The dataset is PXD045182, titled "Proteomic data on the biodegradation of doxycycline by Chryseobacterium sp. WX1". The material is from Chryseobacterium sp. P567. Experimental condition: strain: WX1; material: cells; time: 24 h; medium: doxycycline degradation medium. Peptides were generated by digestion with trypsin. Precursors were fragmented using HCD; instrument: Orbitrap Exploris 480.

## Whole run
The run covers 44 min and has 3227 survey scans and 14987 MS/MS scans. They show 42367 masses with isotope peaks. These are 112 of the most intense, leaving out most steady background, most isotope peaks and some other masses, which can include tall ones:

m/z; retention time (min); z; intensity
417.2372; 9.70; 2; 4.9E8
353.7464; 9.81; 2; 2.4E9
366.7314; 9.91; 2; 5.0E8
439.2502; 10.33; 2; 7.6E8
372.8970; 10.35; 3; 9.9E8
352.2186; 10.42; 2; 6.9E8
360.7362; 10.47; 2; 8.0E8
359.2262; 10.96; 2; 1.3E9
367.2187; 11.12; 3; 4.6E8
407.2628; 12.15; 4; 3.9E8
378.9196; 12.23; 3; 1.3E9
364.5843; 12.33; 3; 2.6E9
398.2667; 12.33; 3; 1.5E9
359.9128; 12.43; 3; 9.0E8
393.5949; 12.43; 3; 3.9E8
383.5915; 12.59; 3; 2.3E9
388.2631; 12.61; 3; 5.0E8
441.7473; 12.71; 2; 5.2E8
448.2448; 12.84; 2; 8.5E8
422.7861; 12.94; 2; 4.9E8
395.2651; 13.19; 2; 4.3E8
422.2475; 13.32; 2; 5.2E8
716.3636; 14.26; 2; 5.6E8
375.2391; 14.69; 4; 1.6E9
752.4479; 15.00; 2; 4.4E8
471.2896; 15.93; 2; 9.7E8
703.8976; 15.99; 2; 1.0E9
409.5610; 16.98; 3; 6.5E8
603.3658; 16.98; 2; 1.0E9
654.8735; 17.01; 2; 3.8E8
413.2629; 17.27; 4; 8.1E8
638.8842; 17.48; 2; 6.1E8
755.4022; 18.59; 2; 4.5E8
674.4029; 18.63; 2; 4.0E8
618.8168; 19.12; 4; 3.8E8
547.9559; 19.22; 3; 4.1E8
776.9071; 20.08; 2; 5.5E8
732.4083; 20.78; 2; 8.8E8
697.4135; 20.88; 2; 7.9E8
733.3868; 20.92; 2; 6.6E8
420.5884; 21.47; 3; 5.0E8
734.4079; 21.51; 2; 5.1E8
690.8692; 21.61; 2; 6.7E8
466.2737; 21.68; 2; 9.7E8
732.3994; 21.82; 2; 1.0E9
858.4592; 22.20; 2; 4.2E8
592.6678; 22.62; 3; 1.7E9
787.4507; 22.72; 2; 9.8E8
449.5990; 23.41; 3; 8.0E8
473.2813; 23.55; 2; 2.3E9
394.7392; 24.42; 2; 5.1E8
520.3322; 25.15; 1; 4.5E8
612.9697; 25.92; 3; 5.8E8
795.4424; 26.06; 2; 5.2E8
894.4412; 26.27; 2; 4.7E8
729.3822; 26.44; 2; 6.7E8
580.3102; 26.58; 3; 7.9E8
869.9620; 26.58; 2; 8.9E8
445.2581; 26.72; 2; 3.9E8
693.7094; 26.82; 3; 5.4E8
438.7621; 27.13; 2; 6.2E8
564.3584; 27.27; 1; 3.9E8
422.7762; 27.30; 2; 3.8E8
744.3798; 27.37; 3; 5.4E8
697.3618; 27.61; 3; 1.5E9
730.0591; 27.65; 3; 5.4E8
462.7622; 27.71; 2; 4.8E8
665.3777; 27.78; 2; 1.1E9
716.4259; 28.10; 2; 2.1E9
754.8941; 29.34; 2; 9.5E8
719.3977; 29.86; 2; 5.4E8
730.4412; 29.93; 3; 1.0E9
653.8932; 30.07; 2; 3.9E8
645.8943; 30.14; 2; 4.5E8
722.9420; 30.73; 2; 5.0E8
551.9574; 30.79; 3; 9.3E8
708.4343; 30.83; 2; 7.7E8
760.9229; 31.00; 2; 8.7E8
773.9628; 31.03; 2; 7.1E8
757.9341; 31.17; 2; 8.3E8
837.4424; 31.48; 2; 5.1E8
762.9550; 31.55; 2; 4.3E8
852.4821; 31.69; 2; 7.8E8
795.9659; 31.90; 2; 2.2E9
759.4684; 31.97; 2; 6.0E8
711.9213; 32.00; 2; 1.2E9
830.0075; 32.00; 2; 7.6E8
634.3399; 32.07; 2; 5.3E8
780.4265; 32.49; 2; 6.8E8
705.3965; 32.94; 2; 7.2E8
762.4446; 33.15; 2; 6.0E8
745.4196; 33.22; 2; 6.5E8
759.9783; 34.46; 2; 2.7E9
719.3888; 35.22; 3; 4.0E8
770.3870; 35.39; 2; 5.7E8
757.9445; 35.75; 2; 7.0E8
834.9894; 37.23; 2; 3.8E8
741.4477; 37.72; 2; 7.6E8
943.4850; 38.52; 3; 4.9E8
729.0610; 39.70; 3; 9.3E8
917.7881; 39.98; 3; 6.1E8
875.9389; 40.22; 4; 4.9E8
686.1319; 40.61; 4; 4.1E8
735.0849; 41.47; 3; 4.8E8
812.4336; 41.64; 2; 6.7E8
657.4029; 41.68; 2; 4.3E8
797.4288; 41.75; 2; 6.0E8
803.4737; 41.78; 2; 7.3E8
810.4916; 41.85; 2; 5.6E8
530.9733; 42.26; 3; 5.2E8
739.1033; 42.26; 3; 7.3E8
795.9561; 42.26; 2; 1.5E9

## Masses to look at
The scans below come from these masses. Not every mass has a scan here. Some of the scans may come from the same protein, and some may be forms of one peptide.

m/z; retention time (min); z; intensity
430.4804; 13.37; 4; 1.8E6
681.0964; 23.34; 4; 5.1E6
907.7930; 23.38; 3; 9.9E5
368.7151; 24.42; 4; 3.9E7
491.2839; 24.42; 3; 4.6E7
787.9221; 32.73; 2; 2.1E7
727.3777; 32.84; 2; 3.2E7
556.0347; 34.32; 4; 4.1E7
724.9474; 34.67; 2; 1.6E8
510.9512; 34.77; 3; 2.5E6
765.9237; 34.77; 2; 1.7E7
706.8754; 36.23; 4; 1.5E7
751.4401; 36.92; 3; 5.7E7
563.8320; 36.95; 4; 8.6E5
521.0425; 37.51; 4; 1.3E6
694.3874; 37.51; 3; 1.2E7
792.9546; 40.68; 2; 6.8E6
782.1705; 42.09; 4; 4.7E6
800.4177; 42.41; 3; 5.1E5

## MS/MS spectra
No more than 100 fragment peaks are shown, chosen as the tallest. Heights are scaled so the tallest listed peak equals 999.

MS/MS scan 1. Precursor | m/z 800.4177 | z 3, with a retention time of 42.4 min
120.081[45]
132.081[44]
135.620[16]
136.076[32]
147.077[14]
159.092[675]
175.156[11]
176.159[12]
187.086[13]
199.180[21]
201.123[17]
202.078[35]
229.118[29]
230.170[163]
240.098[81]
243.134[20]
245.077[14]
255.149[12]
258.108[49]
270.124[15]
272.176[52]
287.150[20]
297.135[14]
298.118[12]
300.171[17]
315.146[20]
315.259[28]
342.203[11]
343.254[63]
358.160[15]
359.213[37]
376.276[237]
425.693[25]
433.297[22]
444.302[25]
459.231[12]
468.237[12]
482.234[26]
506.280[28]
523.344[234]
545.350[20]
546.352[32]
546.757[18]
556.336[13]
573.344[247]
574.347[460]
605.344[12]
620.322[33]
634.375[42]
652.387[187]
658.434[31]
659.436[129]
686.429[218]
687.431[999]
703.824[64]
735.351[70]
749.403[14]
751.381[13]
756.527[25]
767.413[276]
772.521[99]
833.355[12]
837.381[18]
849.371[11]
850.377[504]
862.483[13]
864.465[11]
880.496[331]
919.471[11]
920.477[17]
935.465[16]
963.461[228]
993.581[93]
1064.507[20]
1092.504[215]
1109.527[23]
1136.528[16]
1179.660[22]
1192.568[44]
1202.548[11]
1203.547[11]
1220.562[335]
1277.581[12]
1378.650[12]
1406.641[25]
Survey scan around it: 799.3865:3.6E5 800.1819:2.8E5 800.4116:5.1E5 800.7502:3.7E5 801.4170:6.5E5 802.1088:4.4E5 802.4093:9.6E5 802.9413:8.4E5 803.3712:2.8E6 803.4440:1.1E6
Peak assignments:
y(1) 376.276
y(2) 523.344
y(3) 652.387
y(4) 767.413
y(5) 880.496
y(6) 993.581
y(7) 1179.660
b(1) 359.213
b(2) 506.280
b(3) 620.322
b(4) 735.351
b(5) 850.377
b(6) 963.461
b(7) 1092.504
b(8) 1220.562
b(9) 1406.641
y(3)-H2O 634.375
y(4)-H2O 749.403
y(5)-H2O 862.483
b(5)-NH3 833.355
b(8)-H2O 1202.548
a(6) 935.465
a(7) 1064.507
a(8) 1192.568
a(9) 1378.650
internal-DI-CO 201.123
internal-DI 229.118
internal-EQ-H2O 240.098
internal-IE 243.134
internal-DE 245.077
internal-EQ 258.108
internal-WI-CO 272.176
internal-QW-CO 287.150
internal-WI 300.171
internal-QW 315.146
internal-ILD 342.203
internal-DIE 358.160
immonium F 120.081
immonium W 159.092
whole tag 230.170
b(8)-H2O M+1 1203.547
Sequences that fit:
#1 [TMT6plex]-EFNDDIEQWILDEFK[TMT6plex] | strong

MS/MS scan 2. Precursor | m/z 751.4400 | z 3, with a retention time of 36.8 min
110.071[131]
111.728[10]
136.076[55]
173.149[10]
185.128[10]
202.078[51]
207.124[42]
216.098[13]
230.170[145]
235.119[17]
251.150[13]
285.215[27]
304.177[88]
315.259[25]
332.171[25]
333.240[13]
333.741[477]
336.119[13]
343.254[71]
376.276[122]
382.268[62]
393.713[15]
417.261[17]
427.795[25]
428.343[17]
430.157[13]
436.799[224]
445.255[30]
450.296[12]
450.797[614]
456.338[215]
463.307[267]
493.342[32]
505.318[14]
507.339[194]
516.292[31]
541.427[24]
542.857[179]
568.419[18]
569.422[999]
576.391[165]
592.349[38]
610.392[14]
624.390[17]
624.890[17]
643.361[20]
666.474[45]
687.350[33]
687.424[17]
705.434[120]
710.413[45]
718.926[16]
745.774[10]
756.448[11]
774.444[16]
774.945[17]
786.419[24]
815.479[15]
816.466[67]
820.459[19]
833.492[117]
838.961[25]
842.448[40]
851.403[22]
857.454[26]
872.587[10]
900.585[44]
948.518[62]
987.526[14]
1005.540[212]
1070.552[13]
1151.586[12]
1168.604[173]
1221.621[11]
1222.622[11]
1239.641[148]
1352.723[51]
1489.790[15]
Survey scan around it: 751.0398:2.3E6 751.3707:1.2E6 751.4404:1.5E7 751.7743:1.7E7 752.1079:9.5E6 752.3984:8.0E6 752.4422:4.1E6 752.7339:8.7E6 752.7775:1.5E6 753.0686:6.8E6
Peak assignments:
y(1) 376.276
y(2) 463.307
y(3) 576.391
y(4) 705.434
y(5) 833.492
y(6) 948.518
y(7) 1005.540
y(8) 1168.604
y(9) 1239.641
y(10) 1352.723
y(11) 1489.790
y(13)++ 842.448
b(1) 343.254
b(2) 456.338
b(3) 569.422
b(4) 666.474
b(6) 900.585
b(6)++ 450.797
b(7)++ 507.339
b(8)++ 542.857
b(9)++ 624.390
b(11)++ 710.413
b(12)++ 774.444
b(13)++ 838.961
y(4)-H2O 687.424
y(5)-H2O 815.479
y(5)-NH3 816.466
y(7)-H2O 987.526
y(8)-NH3 1151.586
y(9)-H2O 1221.621
y(9)-NH3 1222.622
a(1) 315.259
a(2) 428.343
a(3) 541.427
a(6) 872.587
internal-LA 185.128
internal-PH-CO 207.124
internal-PH 235.119
internal-HL 251.150
internal-PPH 332.171
internal-YGD 336.119
internal-GDQE 430.157
internal-IPPH 445.255
internal-PPHLA 516.292
immonium H 110.071
immonium Y 136.076
whole tag 230.170
b(9)++ M+1 624.890
b(12)++ M+1 774.945
Sequences that fit:
#1 [TMT6plex]-LIIPPHLAYGDQEISK[TMT6plex] | very strong
Apparently also in the isolation window: [TMT6plex]-VNDEVASQLSYDISEK[TMT6plex] [z=3] - y(2) 505.318, y(3) 592.349, b(4) 687.350, b(5) 786.419, y(5) 820.459, b(6) 857.454, y(7) 1070.552

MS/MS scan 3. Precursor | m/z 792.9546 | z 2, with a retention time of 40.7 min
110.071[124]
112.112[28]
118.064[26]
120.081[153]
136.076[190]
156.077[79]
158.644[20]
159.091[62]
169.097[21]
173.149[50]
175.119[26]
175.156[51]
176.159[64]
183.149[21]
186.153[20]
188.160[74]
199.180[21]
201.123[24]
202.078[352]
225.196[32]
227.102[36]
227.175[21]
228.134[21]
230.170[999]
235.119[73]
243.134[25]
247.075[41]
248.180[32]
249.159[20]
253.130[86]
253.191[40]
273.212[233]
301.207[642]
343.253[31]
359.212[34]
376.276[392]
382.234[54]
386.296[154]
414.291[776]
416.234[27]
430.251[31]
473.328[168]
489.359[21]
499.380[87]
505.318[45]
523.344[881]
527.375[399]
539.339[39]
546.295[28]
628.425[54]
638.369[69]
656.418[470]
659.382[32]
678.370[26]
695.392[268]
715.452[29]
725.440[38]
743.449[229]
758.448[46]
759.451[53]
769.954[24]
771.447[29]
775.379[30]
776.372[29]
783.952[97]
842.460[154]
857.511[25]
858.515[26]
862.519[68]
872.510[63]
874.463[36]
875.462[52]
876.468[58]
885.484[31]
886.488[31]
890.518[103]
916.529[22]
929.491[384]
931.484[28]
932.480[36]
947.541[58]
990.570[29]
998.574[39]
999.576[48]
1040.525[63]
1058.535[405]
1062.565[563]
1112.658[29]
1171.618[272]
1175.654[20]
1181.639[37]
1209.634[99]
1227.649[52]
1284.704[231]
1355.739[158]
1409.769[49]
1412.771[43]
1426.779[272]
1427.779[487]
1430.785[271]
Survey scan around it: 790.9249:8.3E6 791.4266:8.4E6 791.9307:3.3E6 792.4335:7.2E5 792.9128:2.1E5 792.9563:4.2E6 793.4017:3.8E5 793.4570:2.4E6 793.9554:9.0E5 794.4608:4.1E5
Peak assignments:
y(1) 376.276
y(2) 523.344
y(3) 638.369
y(4) 695.392
y(5) 842.460
y(6) 929.491
y(7) 1058.535
y(8) 1171.618
y(9) 1284.704
b(1) 301.207
b(2) 414.291
b(3) 527.375
b(4) 656.418
b(5) 743.449
b(6) 890.518
b(7) 947.541
b(8) 1062.565
b(9) 1209.634
y(4)-NH3 678.370
y(7)-H2O 1040.525
b(5)-H2O 725.440
b(6)-H2O 872.510
a(1) 273.212
a(2) 386.296
a(3) 499.380
a(4) 628.425
a(5) 715.452
a(6) 862.519
a(9) 1181.639
prec-H2O++ 783.952
internal-LI-CO 199.180
internal-LI 227.175
internal-IE 243.134
immonium F 120.081
whole tag 230.170
Sequences that fit:
#1 [TMT6plex]-ALIESFGDFK[TMT6plex] | very strong

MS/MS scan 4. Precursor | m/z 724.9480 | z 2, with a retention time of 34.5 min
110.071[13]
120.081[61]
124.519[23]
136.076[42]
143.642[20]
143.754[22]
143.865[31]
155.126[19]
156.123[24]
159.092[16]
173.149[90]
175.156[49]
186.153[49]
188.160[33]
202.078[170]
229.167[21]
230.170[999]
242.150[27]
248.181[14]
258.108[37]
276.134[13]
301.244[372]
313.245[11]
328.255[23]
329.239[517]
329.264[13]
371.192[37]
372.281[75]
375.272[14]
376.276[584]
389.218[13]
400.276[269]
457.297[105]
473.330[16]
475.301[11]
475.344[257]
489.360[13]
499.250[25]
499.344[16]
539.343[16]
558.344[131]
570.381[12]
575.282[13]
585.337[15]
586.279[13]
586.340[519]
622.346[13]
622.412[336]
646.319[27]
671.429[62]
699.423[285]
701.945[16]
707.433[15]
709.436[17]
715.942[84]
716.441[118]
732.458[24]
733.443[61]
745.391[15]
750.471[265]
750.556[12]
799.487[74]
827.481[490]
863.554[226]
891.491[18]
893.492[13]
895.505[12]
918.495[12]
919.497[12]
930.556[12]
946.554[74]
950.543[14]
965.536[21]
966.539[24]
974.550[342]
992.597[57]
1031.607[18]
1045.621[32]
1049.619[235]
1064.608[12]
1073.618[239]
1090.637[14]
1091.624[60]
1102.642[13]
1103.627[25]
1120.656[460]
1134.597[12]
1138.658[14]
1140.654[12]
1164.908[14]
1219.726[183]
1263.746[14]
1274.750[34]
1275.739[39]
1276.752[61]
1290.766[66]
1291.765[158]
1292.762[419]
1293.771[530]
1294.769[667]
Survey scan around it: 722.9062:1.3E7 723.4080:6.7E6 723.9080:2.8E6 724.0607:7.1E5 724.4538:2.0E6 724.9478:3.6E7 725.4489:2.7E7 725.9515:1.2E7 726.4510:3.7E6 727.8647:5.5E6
Peak assignments:
y(1) 376.276
y(2) 475.344
y(3) 622.412
y(4) 750.471
y(5) 863.554
y(6) 992.597
y(7) 1049.619
y(8) 1120.656
b(1) 329.239
b(2) 400.276
b(3) 457.297
b(4) 586.340
b(5) 699.423
b(6) 827.481
b(7) 974.550
b(8) 1073.618
y(4)-H2O 732.458
y(4)-NH3 733.443
y(7)-H2O 1031.607
y(8)-H2O 1102.642
y(8)-NH3 1103.627
a(1) 301.244
a(2) 372.281
a(4) 558.344
a(5) 671.429
a(6) 799.487
a(7) 946.554
a(8) 1045.621
prec-H2O++ 715.942
prec-NH3++ 716.441
internal-LQ 242.150
internal-AGE 258.108
internal-QF 276.134
internal-ELQ 371.192
internal-LQF 389.218
immonium F 120.081
whole tag 230.170
Sequences that fit:
#1 [TMT6plex]-VAGELQFVK[TMT6plex] | very strong

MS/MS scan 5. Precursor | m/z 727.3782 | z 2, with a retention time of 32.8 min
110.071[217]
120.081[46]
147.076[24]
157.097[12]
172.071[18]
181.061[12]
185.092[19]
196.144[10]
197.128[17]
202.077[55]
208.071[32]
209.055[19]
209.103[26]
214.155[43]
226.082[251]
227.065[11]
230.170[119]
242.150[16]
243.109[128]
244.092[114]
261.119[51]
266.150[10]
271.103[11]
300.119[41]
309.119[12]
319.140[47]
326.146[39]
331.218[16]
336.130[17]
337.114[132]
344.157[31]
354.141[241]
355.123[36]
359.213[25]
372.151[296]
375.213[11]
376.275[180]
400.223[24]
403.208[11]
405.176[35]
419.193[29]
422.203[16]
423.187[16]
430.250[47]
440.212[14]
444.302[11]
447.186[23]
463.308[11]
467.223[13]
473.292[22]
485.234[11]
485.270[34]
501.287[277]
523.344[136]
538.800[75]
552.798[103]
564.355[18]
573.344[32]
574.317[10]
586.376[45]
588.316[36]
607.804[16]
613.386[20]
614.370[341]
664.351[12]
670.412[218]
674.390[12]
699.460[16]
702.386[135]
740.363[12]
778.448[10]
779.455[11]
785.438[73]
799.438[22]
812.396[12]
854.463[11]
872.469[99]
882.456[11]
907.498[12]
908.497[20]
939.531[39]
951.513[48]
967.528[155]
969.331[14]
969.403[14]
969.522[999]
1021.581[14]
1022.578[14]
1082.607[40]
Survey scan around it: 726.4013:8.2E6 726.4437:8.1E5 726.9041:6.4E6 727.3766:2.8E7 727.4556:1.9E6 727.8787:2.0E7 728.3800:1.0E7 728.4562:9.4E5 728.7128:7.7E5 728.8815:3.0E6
Peak assignments:
y(1) 376.275
y(2) 523.344
y(3) 670.412
y(4) 785.438
y(5) 872.469
y(6) 969.522
y(6)++ 485.270
y(7) 1082.607
b(2) 244.092
b(3) 372.151
b(4) 485.234
y(5)-H2O 854.463
y(6)-H2O 951.513
b(2)-H2O 226.082
b(2)-NH3 227.065
b(3)-H2O 354.141
b(3)-NH3 355.123
b(4)-H2O 467.223
a(3) 344.157
internal-PS-CO 157.097
internal-PS 185.092
internal-QI-CO 214.155
internal-QI 242.150
internal-NQ 243.109
internal-PSD 300.119
internal-PSDF 447.186
immonium F 120.081
whole tag 230.170
Sequences that fit:
#1 ENQIPSDFFK[TMT6plex] | very strong

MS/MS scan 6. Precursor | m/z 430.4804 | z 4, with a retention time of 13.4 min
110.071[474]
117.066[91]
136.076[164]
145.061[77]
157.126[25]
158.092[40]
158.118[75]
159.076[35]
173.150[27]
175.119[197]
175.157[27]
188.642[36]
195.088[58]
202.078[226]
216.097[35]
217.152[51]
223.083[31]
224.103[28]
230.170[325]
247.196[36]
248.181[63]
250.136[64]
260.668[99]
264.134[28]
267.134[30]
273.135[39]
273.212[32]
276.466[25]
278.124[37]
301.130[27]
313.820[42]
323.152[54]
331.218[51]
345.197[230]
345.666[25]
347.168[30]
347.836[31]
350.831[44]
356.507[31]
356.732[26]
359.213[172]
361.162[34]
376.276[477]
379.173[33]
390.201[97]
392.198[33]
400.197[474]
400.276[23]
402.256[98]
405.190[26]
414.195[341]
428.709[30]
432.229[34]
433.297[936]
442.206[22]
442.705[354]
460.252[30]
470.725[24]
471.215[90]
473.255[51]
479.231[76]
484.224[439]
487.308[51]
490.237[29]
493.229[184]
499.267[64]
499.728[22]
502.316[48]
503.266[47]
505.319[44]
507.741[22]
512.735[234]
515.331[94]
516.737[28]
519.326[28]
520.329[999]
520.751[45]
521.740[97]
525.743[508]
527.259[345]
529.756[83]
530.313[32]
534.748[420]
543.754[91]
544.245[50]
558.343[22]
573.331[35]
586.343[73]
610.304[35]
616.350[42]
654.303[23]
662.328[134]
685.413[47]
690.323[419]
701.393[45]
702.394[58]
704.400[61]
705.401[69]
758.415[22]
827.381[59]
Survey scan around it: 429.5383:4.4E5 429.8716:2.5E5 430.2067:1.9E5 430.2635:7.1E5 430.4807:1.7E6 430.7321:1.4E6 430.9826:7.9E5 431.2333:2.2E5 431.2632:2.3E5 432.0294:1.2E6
Peak assignments:
y(1) 376.276
y(1)++ 188.642
y(2) 433.297
y(2)++ 217.152
y(3) 520.329
y(3)++ 260.668
b(1) 390.201
b(2) 527.259
b(2)++ 264.134
b(3) 690.323
b(3)++ 345.666
b(4) 827.381
b(4)++ 414.195
b(4)+++ 276.466
b(5)++ 442.705
b(6)++ 493.229
b(7)++ 543.754
y(3)-H2O 502.316
b(4)-H2O++ 405.190
b(6)-H2O++ 484.224
b(7)-H2O++ 534.748
a(2) 499.267
a(3) 662.328
internal-SG-CO 117.066
internal-SG 145.061
internal-GT 159.076
internal-HG 195.088
internal-HY-CO 273.135
internal-HY 301.130
immonium H 110.071
immonium Y 136.076
whole tag 230.170
Sequences that fit:
#1 [TMT6plex]-C[Carbamidomethyl]HYHGTTISGK[TMT6plex] | very strong

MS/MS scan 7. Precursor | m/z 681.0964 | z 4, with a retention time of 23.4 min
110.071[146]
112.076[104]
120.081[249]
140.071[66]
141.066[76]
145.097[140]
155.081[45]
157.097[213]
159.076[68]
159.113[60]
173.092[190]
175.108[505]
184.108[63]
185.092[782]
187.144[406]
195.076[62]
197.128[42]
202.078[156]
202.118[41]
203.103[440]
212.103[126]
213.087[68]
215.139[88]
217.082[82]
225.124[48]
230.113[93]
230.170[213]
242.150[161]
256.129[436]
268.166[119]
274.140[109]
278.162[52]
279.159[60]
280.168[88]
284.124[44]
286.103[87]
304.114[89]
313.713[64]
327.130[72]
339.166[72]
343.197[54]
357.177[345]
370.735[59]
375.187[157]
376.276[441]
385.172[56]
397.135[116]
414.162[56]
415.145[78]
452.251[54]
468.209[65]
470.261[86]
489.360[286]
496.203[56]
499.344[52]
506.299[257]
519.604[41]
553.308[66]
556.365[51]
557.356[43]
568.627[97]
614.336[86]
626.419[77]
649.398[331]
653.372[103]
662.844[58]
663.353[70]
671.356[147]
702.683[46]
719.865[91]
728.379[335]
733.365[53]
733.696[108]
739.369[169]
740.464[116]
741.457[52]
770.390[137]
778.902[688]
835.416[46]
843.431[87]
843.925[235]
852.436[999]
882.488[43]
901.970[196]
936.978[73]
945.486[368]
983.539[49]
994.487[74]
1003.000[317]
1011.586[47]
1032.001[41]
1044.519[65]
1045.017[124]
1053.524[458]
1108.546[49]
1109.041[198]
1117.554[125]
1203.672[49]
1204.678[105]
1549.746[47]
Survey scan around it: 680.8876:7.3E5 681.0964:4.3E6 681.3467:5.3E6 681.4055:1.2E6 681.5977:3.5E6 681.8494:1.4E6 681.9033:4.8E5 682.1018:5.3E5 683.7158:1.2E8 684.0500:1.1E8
Peak assignments:
y(1) 376.276
y(2) 489.360
y(3) 626.419
y(3)++ 313.713
y(4) 740.464
y(4)++ 370.735
y(6) 1011.586
y(6)++ 506.299
y(8)++ 614.336
y(9)++ 671.356
y(10)++ 728.379
y(11)++ 778.902
y(11)+++ 519.604
y(12)++ 852.436
y(12)+++ 568.627
y(13)++ 901.970
y(14)++ 945.486
y(15)++ 1003.000
y(16)++ 1053.524
y(16)+++ 702.683
y(17)++ 1117.554
b(2) 203.103
b(3) 274.140
b(4) 375.187
y(9)-NH3++ 662.844
y(10)-NH3++ 719.865
y(11)-NH3++ 770.390
y(12)-H2O++ 843.431
y(12)-NH3++ 843.925
y(14)-NH3++ 936.978
y(15)-NH3++ 994.487
y(16)-H2O++ 1044.519
y(16)-NH3++ 1045.017
y(17)-H2O++ 1108.546
y(17)-NH3++ 1109.041
b(2)-H2O 185.092
b(3)-H2O 256.129
b(4)-H2O 357.177
b(5)-H2O 470.261
a(2) 175.108
internal-TA-CO 145.097
internal-TA-H2O 155.081
internal-TA 173.092
internal-TI-CO 187.144
internal-TI-H2O 197.128
internal-QT-CO 202.118
internal-QT-H2O 212.103
internal-TI 215.139
internal-TD 217.082
internal-QT 230.113
internal-IQ 242.150
internal-TDS-H2O 286.103
internal-TDS 304.114
internal-TIQ 343.197
immonium H 110.071
immonium F 120.081
whole tag 230.170
Sequences that fit:
#1 TTATIQTDSVFTNNTDRDNHLK[TMT6plex] | very strong

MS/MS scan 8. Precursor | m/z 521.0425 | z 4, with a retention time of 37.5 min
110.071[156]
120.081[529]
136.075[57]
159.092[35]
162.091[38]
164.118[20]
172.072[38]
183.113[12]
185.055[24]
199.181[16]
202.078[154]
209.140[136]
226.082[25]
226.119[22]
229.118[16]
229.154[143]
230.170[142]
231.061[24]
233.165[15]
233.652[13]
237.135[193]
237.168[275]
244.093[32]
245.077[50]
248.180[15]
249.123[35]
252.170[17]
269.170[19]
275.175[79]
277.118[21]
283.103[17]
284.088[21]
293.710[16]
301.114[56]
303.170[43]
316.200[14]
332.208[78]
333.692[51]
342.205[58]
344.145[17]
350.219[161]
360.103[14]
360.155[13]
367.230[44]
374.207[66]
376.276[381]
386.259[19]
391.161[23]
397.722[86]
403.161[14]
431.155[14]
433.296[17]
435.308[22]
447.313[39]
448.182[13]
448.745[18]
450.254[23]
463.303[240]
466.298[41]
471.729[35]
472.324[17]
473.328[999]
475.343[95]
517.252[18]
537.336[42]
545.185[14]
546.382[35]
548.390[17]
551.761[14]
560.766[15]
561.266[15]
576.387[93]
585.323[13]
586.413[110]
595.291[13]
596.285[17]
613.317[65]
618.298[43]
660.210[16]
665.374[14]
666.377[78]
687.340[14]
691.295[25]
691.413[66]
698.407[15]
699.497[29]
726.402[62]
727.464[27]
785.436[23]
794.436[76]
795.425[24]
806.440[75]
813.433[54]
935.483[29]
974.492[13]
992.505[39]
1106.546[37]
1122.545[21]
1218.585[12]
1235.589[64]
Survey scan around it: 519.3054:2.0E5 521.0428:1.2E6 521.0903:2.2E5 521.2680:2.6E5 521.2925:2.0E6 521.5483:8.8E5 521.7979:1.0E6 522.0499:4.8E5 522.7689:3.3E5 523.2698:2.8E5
Peak assignments:
y(1) 376.276
y(2) 473.328
y(2)++ 237.168
y(3) 586.413
y(3)++ 293.710
y(4) 699.497
b(2) 237.135
b(3) 350.219
b(4) 463.303
b(5) 576.387
b(6) 691.413
b(7) 806.440
b(8) 935.483
b(9) 992.505
b(10) 1106.546
b(11) 1235.589
b(11)++ 618.298
b(3)-H2O 332.208
b(9)-H2O 974.492
a(2) 209.140
a(4) 435.308
a(5) 548.390
internal-GN 172.072
internal-NE-H2O 226.082
internal-LD 229.118
internal-DD 231.061
internal-NE 244.093
internal-DE 245.077
internal-EF-CO 249.123
internal-EF 277.118
internal-EGN-H2O 283.103
internal-EGN 301.114
internal-LLD 342.205
internal-LDD 344.145
internal-DDE 360.103
internal-NEF 391.161
internal-GNEF 448.182
immonium H 110.071
immonium F 120.081
whole tag 230.170
Sequences that fit:
#1 HVILLDDEGNEFILPK[TMT6plex] | very strong

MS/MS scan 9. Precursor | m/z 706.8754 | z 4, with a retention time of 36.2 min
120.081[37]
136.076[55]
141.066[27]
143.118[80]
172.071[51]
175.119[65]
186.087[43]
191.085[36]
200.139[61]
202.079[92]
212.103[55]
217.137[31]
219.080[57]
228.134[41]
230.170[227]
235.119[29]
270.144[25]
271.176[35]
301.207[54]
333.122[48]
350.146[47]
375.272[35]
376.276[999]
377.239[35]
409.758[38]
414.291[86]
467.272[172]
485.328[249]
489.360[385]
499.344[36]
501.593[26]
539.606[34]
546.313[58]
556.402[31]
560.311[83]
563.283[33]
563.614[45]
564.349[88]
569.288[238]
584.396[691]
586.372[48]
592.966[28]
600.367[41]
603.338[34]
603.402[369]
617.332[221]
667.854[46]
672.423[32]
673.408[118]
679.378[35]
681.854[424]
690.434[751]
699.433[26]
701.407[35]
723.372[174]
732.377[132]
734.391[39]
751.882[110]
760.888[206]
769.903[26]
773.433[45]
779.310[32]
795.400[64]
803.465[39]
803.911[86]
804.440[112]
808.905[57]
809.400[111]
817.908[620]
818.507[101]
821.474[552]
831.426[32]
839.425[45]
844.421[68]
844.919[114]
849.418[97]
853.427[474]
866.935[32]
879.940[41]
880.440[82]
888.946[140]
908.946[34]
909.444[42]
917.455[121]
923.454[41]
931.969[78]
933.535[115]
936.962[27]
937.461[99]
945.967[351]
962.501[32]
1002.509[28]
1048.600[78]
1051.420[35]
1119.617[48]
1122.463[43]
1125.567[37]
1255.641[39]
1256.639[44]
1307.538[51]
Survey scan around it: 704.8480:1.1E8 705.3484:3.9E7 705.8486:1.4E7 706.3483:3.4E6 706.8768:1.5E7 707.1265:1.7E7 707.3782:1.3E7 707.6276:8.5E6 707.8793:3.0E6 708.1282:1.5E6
Peak assignments:
y(1) 376.276
y(2) 489.360
y(3) 603.402
y(4) 690.434
y(5) 821.474
y(8) 1048.600
b(1) 301.207
b(2) 414.291
b(3) 485.328
b(4) 584.396
b(6) 818.507
b(6)++ 409.758
b(7) 933.535
b(7)++ 467.272
b(8) 1119.617
b(8)++ 560.311
b(9)++ 617.332
b(10)++ 681.854
b(11)++ 732.377
b(12)++ 760.888
b(13)++ 817.908
b(14)++ 853.427
b(15)++ 888.946
b(16)++ 917.455
b(17)++ 945.967
b(18)++ 1002.509
y(3)-NH3 586.372
y(4)-H2O 672.423
y(4)-NH3 673.408
y(5)-H2O 803.465
b(11)-H2O++ 723.372
b(12)-H2O++ 751.882
b(13)-H2O++ 808.905
b(13)-NH3++ 809.400
b(14)-H2O++ 844.421
b(14)-NH3++ 844.919
b(15)-H2O++ 879.940
b(15)-NH3++ 880.440
b(16)-NH3++ 908.946
b(17)-H2O++ 936.962
b(17)-NH3++ 937.461
a(4) 556.402
internal-GN 172.071
internal-NA 186.087
internal-MS-CO 191.085
internal-NI-CO 200.139
internal-MS 219.080
internal-NI 228.134
internal-PH 235.119
internal-MSN 333.122
internal-PHD 350.146
internal-PHDWNE 779.310
whole tag 230.170
b(16)-NH3++ M+1 909.444
Sequences that fit:
#1 [TMT6plex]-AIAVPHDWNETGNAAGGIMSNIK[TMT6plex] | very strong
Apparently also in the isolation window: [TMT6plex]-FIEDDIYLR [z=2] - y(1) 175.119, y(4) 564.349, y(5) 679.378, b(4) 734.391, b(5) 849.418, b(6) 962.501, b(7) 1125.567

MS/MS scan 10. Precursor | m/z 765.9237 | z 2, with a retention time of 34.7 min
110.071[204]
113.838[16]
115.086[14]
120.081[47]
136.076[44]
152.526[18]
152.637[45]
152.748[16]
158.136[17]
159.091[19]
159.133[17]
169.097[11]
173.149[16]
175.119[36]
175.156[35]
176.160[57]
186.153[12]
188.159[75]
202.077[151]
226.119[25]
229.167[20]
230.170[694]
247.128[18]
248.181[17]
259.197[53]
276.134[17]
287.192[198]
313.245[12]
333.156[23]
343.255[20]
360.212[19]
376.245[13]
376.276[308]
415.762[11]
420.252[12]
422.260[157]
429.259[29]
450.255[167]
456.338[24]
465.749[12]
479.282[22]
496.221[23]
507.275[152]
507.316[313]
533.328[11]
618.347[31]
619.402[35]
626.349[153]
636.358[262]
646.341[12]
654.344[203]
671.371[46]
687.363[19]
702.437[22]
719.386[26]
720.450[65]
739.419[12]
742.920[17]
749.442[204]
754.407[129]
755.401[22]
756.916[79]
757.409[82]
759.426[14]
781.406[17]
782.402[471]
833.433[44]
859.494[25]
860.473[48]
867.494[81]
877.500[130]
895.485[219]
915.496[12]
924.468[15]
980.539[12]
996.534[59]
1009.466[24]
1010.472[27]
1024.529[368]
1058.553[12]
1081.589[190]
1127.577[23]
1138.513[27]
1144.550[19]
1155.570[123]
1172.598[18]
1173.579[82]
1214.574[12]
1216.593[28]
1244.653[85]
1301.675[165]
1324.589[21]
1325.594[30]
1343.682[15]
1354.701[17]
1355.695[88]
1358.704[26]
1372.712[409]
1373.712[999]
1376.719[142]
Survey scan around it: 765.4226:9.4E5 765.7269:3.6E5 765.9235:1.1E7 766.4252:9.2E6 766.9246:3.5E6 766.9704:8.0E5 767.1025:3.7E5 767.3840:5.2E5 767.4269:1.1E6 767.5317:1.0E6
Peak assignments:
y(1) 376.276
y(2) 507.316
y(3) 636.358
y(4) 749.442
y(5) 877.500
y(7) 1081.589
y(8) 1244.653
b(1) 287.192
b(2) 450.255
b(3) 507.275
b(4) 654.344
b(5) 782.402
b(6) 895.485
b(7) 1024.529
b(8) 1155.570
y(3)-H2O 618.347
y(5)-H2O 859.494
y(5)-NH3 860.473
a(1) 259.197
a(2) 422.260
a(3) 479.282
a(4) 626.349
a(5) 754.407
a(6) 867.494
a(7) 996.534
a(8) 1127.577
prec-H2O++ 756.916
prec-NH3++ 757.409
internal-FQ 276.134
internal-GFQ 333.156
internal-YGFQ 496.221
immonium F 120.081
immonium Y 136.076
whole tag 230.170
Sequences that fit:
#1 [TMT6plex]-GYGFQIEMK[TMT6plex] | very strong

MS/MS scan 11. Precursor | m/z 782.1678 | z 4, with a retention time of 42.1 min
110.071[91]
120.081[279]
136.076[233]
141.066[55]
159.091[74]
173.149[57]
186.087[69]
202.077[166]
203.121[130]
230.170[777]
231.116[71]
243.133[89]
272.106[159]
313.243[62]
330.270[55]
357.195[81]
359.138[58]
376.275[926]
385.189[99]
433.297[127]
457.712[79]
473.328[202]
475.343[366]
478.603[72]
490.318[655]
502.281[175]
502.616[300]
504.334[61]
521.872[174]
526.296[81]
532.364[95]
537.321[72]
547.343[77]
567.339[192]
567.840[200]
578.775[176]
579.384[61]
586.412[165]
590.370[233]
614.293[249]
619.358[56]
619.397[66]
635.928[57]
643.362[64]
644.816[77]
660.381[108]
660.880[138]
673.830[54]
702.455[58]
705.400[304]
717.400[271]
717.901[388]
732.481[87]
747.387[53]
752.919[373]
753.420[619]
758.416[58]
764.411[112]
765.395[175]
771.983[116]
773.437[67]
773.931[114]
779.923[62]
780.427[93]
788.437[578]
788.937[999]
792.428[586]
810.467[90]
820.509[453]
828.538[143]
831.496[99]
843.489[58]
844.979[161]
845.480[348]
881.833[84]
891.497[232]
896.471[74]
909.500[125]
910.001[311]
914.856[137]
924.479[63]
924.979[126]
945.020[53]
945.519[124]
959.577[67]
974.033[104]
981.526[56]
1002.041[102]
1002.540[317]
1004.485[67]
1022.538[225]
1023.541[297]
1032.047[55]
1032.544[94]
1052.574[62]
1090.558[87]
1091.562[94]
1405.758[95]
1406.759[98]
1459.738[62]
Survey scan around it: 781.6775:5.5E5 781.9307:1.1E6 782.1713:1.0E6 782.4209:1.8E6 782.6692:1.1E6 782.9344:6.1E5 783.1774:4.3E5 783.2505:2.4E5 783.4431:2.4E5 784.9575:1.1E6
Peak assignments:
y(1) 376.275
y(2) 475.343
y(3) 590.370
y(4) 705.400
y(5) 792.428
y(6) 891.497
y(7) 1022.538
b(2) 702.455
b(6)++ 567.339
b(7)++ 660.381
b(8)++ 717.400
b(9)++ 752.919
b(10)++ 788.437
b(11)++ 844.979
b(12)++ 909.500
b(13)++ 945.020
b(15)++ 1002.041
b(10)-NH3++ 779.923
internal-AGG 186.087
immonium F 120.081
immonium W 159.091
whole tag 230.170
b(6)++ M+1 567.840
b(7)++ M+1 660.880
b(8)++ M+1 717.901
b(9)++ M+1 753.420
b(10)-NH3++ M+1 780.427
b(10)++ M+1 788.937
b(11)++ M+1 845.480
b(12)++ M+1 910.001
b(13)++ M+1 945.519
b(15)++ M+1 1002.540
y(7) M+1 1023.541
Sequences that fit:
#1 [TMT6plex]-K[TMT6plex]DFGLNWNAALEAGGVMVSDDVK[TMT6plex] isolated at M+2 | strong

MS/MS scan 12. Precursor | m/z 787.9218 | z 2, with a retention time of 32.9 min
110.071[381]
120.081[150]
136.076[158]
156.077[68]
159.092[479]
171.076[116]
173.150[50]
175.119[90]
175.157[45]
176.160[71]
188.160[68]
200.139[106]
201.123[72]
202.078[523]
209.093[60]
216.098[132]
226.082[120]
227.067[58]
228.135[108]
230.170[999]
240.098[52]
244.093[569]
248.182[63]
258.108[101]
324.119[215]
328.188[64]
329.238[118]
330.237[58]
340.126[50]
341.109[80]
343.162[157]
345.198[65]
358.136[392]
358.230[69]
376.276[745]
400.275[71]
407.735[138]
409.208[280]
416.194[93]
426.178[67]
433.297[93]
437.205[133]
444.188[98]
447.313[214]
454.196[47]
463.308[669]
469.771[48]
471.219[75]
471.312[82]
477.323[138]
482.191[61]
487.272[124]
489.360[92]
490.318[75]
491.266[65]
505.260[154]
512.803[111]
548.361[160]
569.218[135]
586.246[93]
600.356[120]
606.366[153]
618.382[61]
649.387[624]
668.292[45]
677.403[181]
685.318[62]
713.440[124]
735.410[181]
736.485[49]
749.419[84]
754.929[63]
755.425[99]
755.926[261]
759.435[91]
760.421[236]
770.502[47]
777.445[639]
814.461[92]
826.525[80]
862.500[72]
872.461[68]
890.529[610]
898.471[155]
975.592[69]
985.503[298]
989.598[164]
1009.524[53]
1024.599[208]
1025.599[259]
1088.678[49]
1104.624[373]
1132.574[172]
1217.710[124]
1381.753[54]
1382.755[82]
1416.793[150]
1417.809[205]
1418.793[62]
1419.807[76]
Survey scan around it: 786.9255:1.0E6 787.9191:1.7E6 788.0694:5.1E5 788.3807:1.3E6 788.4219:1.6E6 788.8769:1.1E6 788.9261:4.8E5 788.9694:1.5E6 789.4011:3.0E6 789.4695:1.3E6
Peak assignments:
y(1) 376.276
y(2) 463.308
y(3) 649.387
y(4) 777.445
y(5) 890.529
y(6) 989.598
y(7) 1104.624
y(8) 1217.710
b(2) 244.093
b(3) 358.136
b(4) 471.219
b(5) 586.246
b(6) 685.318
y(4)-H2O 759.435
y(4)-NH3 760.421
y(8)-H2O++ 600.356
b(2)-H2O 226.082
b(2)-NH3 227.067
b(3)-H2O 340.126
b(3)-NH3 341.109
b(4)-NH3 454.196
b(5)-NH3 569.218
b(6)-NH3 668.292
a(2) 216.098
internal-NI-CO 200.139
internal-NI 228.135
internal-IDV 328.188
internal-NID 343.162
immonium W 159.092
whole tag 230.170
Sequences that fit:
#1 NENIDVIQWSK[TMT6plex] | very strong

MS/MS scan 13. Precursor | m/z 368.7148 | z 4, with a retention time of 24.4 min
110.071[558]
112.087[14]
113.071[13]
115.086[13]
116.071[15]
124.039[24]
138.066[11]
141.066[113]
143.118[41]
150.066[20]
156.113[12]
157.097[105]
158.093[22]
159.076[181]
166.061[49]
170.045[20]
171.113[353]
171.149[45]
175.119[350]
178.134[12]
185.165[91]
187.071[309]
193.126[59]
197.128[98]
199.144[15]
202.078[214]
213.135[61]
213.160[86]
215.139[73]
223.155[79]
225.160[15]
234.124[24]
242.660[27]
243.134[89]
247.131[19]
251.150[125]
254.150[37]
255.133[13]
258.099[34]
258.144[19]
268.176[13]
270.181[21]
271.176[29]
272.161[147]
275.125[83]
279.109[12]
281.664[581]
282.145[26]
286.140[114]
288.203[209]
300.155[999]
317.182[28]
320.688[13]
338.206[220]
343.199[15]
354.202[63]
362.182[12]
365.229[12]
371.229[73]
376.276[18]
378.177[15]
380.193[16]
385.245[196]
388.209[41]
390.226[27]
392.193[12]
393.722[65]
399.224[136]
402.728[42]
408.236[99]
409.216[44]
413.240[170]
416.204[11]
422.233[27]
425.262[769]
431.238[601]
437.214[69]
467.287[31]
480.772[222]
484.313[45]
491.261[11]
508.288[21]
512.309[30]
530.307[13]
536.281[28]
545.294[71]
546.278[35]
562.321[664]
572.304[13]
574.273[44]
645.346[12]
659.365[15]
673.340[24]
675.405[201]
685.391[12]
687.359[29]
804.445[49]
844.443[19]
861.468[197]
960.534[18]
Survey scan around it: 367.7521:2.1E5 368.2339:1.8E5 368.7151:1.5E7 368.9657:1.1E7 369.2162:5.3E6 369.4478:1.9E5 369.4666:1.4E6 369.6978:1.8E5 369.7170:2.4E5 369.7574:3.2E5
Peak assignments:
y(1) 175.119
y(2) 288.203
y(3) 425.262
y(3)++ 213.135
y(4) 562.321
y(4)++ 281.664
y(5) 675.405
y(5)++ 338.206
y(6) 804.445
y(6)++ 402.728
y(7) 861.468
y(7)++ 431.238
y(8) 960.534
y(8)++ 480.772
y(9)++ 530.307
b(2) 171.113
b(3) 300.155
b(4) 413.240
b(5) 512.309
y(1)-NH3 158.093
y(2)-NH3 271.176
y(3)-NH3 408.236
y(4)-NH3 545.294
y(6)-H2O++ 393.722
y(7)-NH3 844.443
y(7)-H2O++ 422.233
b(3)-H2O 282.145
a(2) 143.118
a(3) 272.161
a(4) 385.245
a(5) 484.313
internal-VG 157.097
internal-GE-CO 159.076
internal-VV-CO 171.149
internal-IV-CO 185.165
internal-GE 187.071
internal-VV 199.144
internal-IV 213.160
internal-EI-CO 215.139
internal-IH-CO 223.155
internal-EI 243.134
internal-HH-CO 247.131
internal-IH 251.150
internal-HH 275.125
internal-VGE 286.140
internal-EIH-H2O 362.182
internal-EIH 380.193
internal-IHH 388.209
internal-GEIV 399.224
internal-GEIH 437.214
immonium H 110.071
immonium R-NH3 112.087
Sequences that fit:
#1 IGEIVVGEIHHIR | very strong

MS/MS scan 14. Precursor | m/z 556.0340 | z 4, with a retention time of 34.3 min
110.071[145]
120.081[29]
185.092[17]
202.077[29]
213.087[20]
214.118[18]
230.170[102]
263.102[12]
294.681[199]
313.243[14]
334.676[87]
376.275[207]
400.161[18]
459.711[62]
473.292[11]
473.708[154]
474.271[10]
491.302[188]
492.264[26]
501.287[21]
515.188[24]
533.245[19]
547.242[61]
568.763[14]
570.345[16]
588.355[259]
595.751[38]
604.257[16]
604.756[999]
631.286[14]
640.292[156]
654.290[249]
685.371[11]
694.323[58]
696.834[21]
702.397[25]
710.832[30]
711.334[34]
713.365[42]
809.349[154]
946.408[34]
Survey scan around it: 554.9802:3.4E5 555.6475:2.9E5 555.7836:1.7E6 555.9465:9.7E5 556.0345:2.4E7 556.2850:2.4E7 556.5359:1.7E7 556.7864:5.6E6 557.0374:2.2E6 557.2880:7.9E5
Peak assignments:
y(1) 376.275
y(2) 491.302
y(3) 588.355
y(3)++ 294.681
y(4) 702.397
b(2) 492.264
b(4) 694.323
b(5) 809.349
b(6) 946.408
b(6)++ 473.708
b(7)++ 547.242
b(8)++ 604.756
b(9)++ 654.290
b(10)++ 710.832
y(2)-H2O 473.292
y(2)-NH3 474.271
y(3)-H2O 570.345
y(4)-NH3 685.371
b(8)-H2O++ 595.751
internal-PD-CO 185.092
internal-PD 213.087
internal-VN 214.118
internal-FD 263.102
internal-DHF 400.161
internal-DDHF 515.188
immonium H 110.071
immonium F 120.081
whole tag 230.170
b(10)++ M+1 711.334
Sequences that fit:
#1 [TMT6plex]-FDSDDHFDVIVNPDK[TMT6plex] | very strong

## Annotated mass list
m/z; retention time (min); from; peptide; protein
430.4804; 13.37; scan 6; [TMT6plex]-C[Carbamidomethyl]HYHGTTISGK[TMT6plex]; Peptidyl-prolyl cis-trans isomerase (A0A411DPS7)
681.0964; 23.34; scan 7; TTATIQTDSVFTNNTDRDNHLK[TMT6plex]; Polyisoprenoid-binding protein (A0A411DPE3)
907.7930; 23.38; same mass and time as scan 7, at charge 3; TTATIQTDSVFTNNTDRDNHLK[TMT6plex]; Polyisoprenoid-binding protein (A0A411DPE3)
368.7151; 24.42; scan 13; IGEIVVGEIHHIR; nusA
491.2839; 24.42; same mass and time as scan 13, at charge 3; IGEIVVGEIHHIR; nusA
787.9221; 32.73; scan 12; NENIDVIQWSK[TMT6plex]; nusA
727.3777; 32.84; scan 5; ENQIPSDFFK[TMT6plex]; nusA
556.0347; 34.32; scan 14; [TMT6plex]-FDSDDHFDVIVNPDK[TMT6plex]; nusA
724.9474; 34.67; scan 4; [TMT6plex]-VAGELQFVK[TMT6plex]; Polyisoprenoid-binding protein (A0A411DPE3)
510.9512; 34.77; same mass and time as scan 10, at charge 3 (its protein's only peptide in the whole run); [TMT6plex]-GYGFQIEMK[TMT6plex]; Polyprenol monophosphomannose synthase (A0A3G5YWB6) (rests on one peptide)
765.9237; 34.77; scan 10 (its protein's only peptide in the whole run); [TMT6plex]-GYGFQIEMK[TMT6plex]; Polyprenol monophosphomannose synthase (A0A3G5YWB6) (rests on one peptide)
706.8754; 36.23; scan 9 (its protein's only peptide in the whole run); [TMT6plex]-AIAVPHDWNETGNAAGGIMSNIK[TMT6plex]; Serine hydrolase (A0A411DPF1) (rests on one peptide)
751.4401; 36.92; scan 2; [TMT6plex]-LIIPPHLAYGDQEISK[TMT6plex]; Peptidyl-prolyl cis-trans isomerase (A0A411DPS7)
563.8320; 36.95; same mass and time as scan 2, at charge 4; [TMT6plex]-LIIPPHLAYGDQEISK[TMT6plex]; Peptidyl-prolyl cis-trans isomerase (A0A411DPS7)
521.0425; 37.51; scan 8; HVILLDDEGNEFILPK[TMT6plex]; nusA
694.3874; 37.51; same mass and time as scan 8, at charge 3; HVILLDDEGNEFILPK[TMT6plex]; nusA
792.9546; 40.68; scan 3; [TMT6plex]-ALIESFGDFK[TMT6plex]; nusA
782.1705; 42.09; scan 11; [TMT6plex]-K[TMT6plex]DFGLNWNAALEAGGVMVSDDVK[TMT6plex] isolated at M+2; Polyisoprenoid-binding protein (A0A411DPE3)
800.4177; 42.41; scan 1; [TMT6plex]-EFNDDIEQWILDEFK[TMT6plex]; nusA

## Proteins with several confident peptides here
- Scans 1, 3, 5, 8, 12, 13 and 14: 7 peptides of Transcription termination/antitermination protein NusA (nusA, A0A411DR73, Chryseobacterium indologenes). These scans cover residues 5-14, 40-54, 137-149, 152-177, 271-281 and 355-369 of its 411 residues.
- Scans 2 and 6: 2 peptides of Peptidyl-prolyl cis-trans isomerase (EU348_14730, A0A411DPS7, Chryseobacterium indologenes). These scans cover residues 63-73 and 111-126 of its 144 residues.
- Scans 4, 7 and 11: 3 peptides of Polyisoprenoid-binding protein (EU348_13905, A0A411DPE3, Chryseobacterium indologenes). These scans cover residues 49-70 and 137-168 of its 170 residues.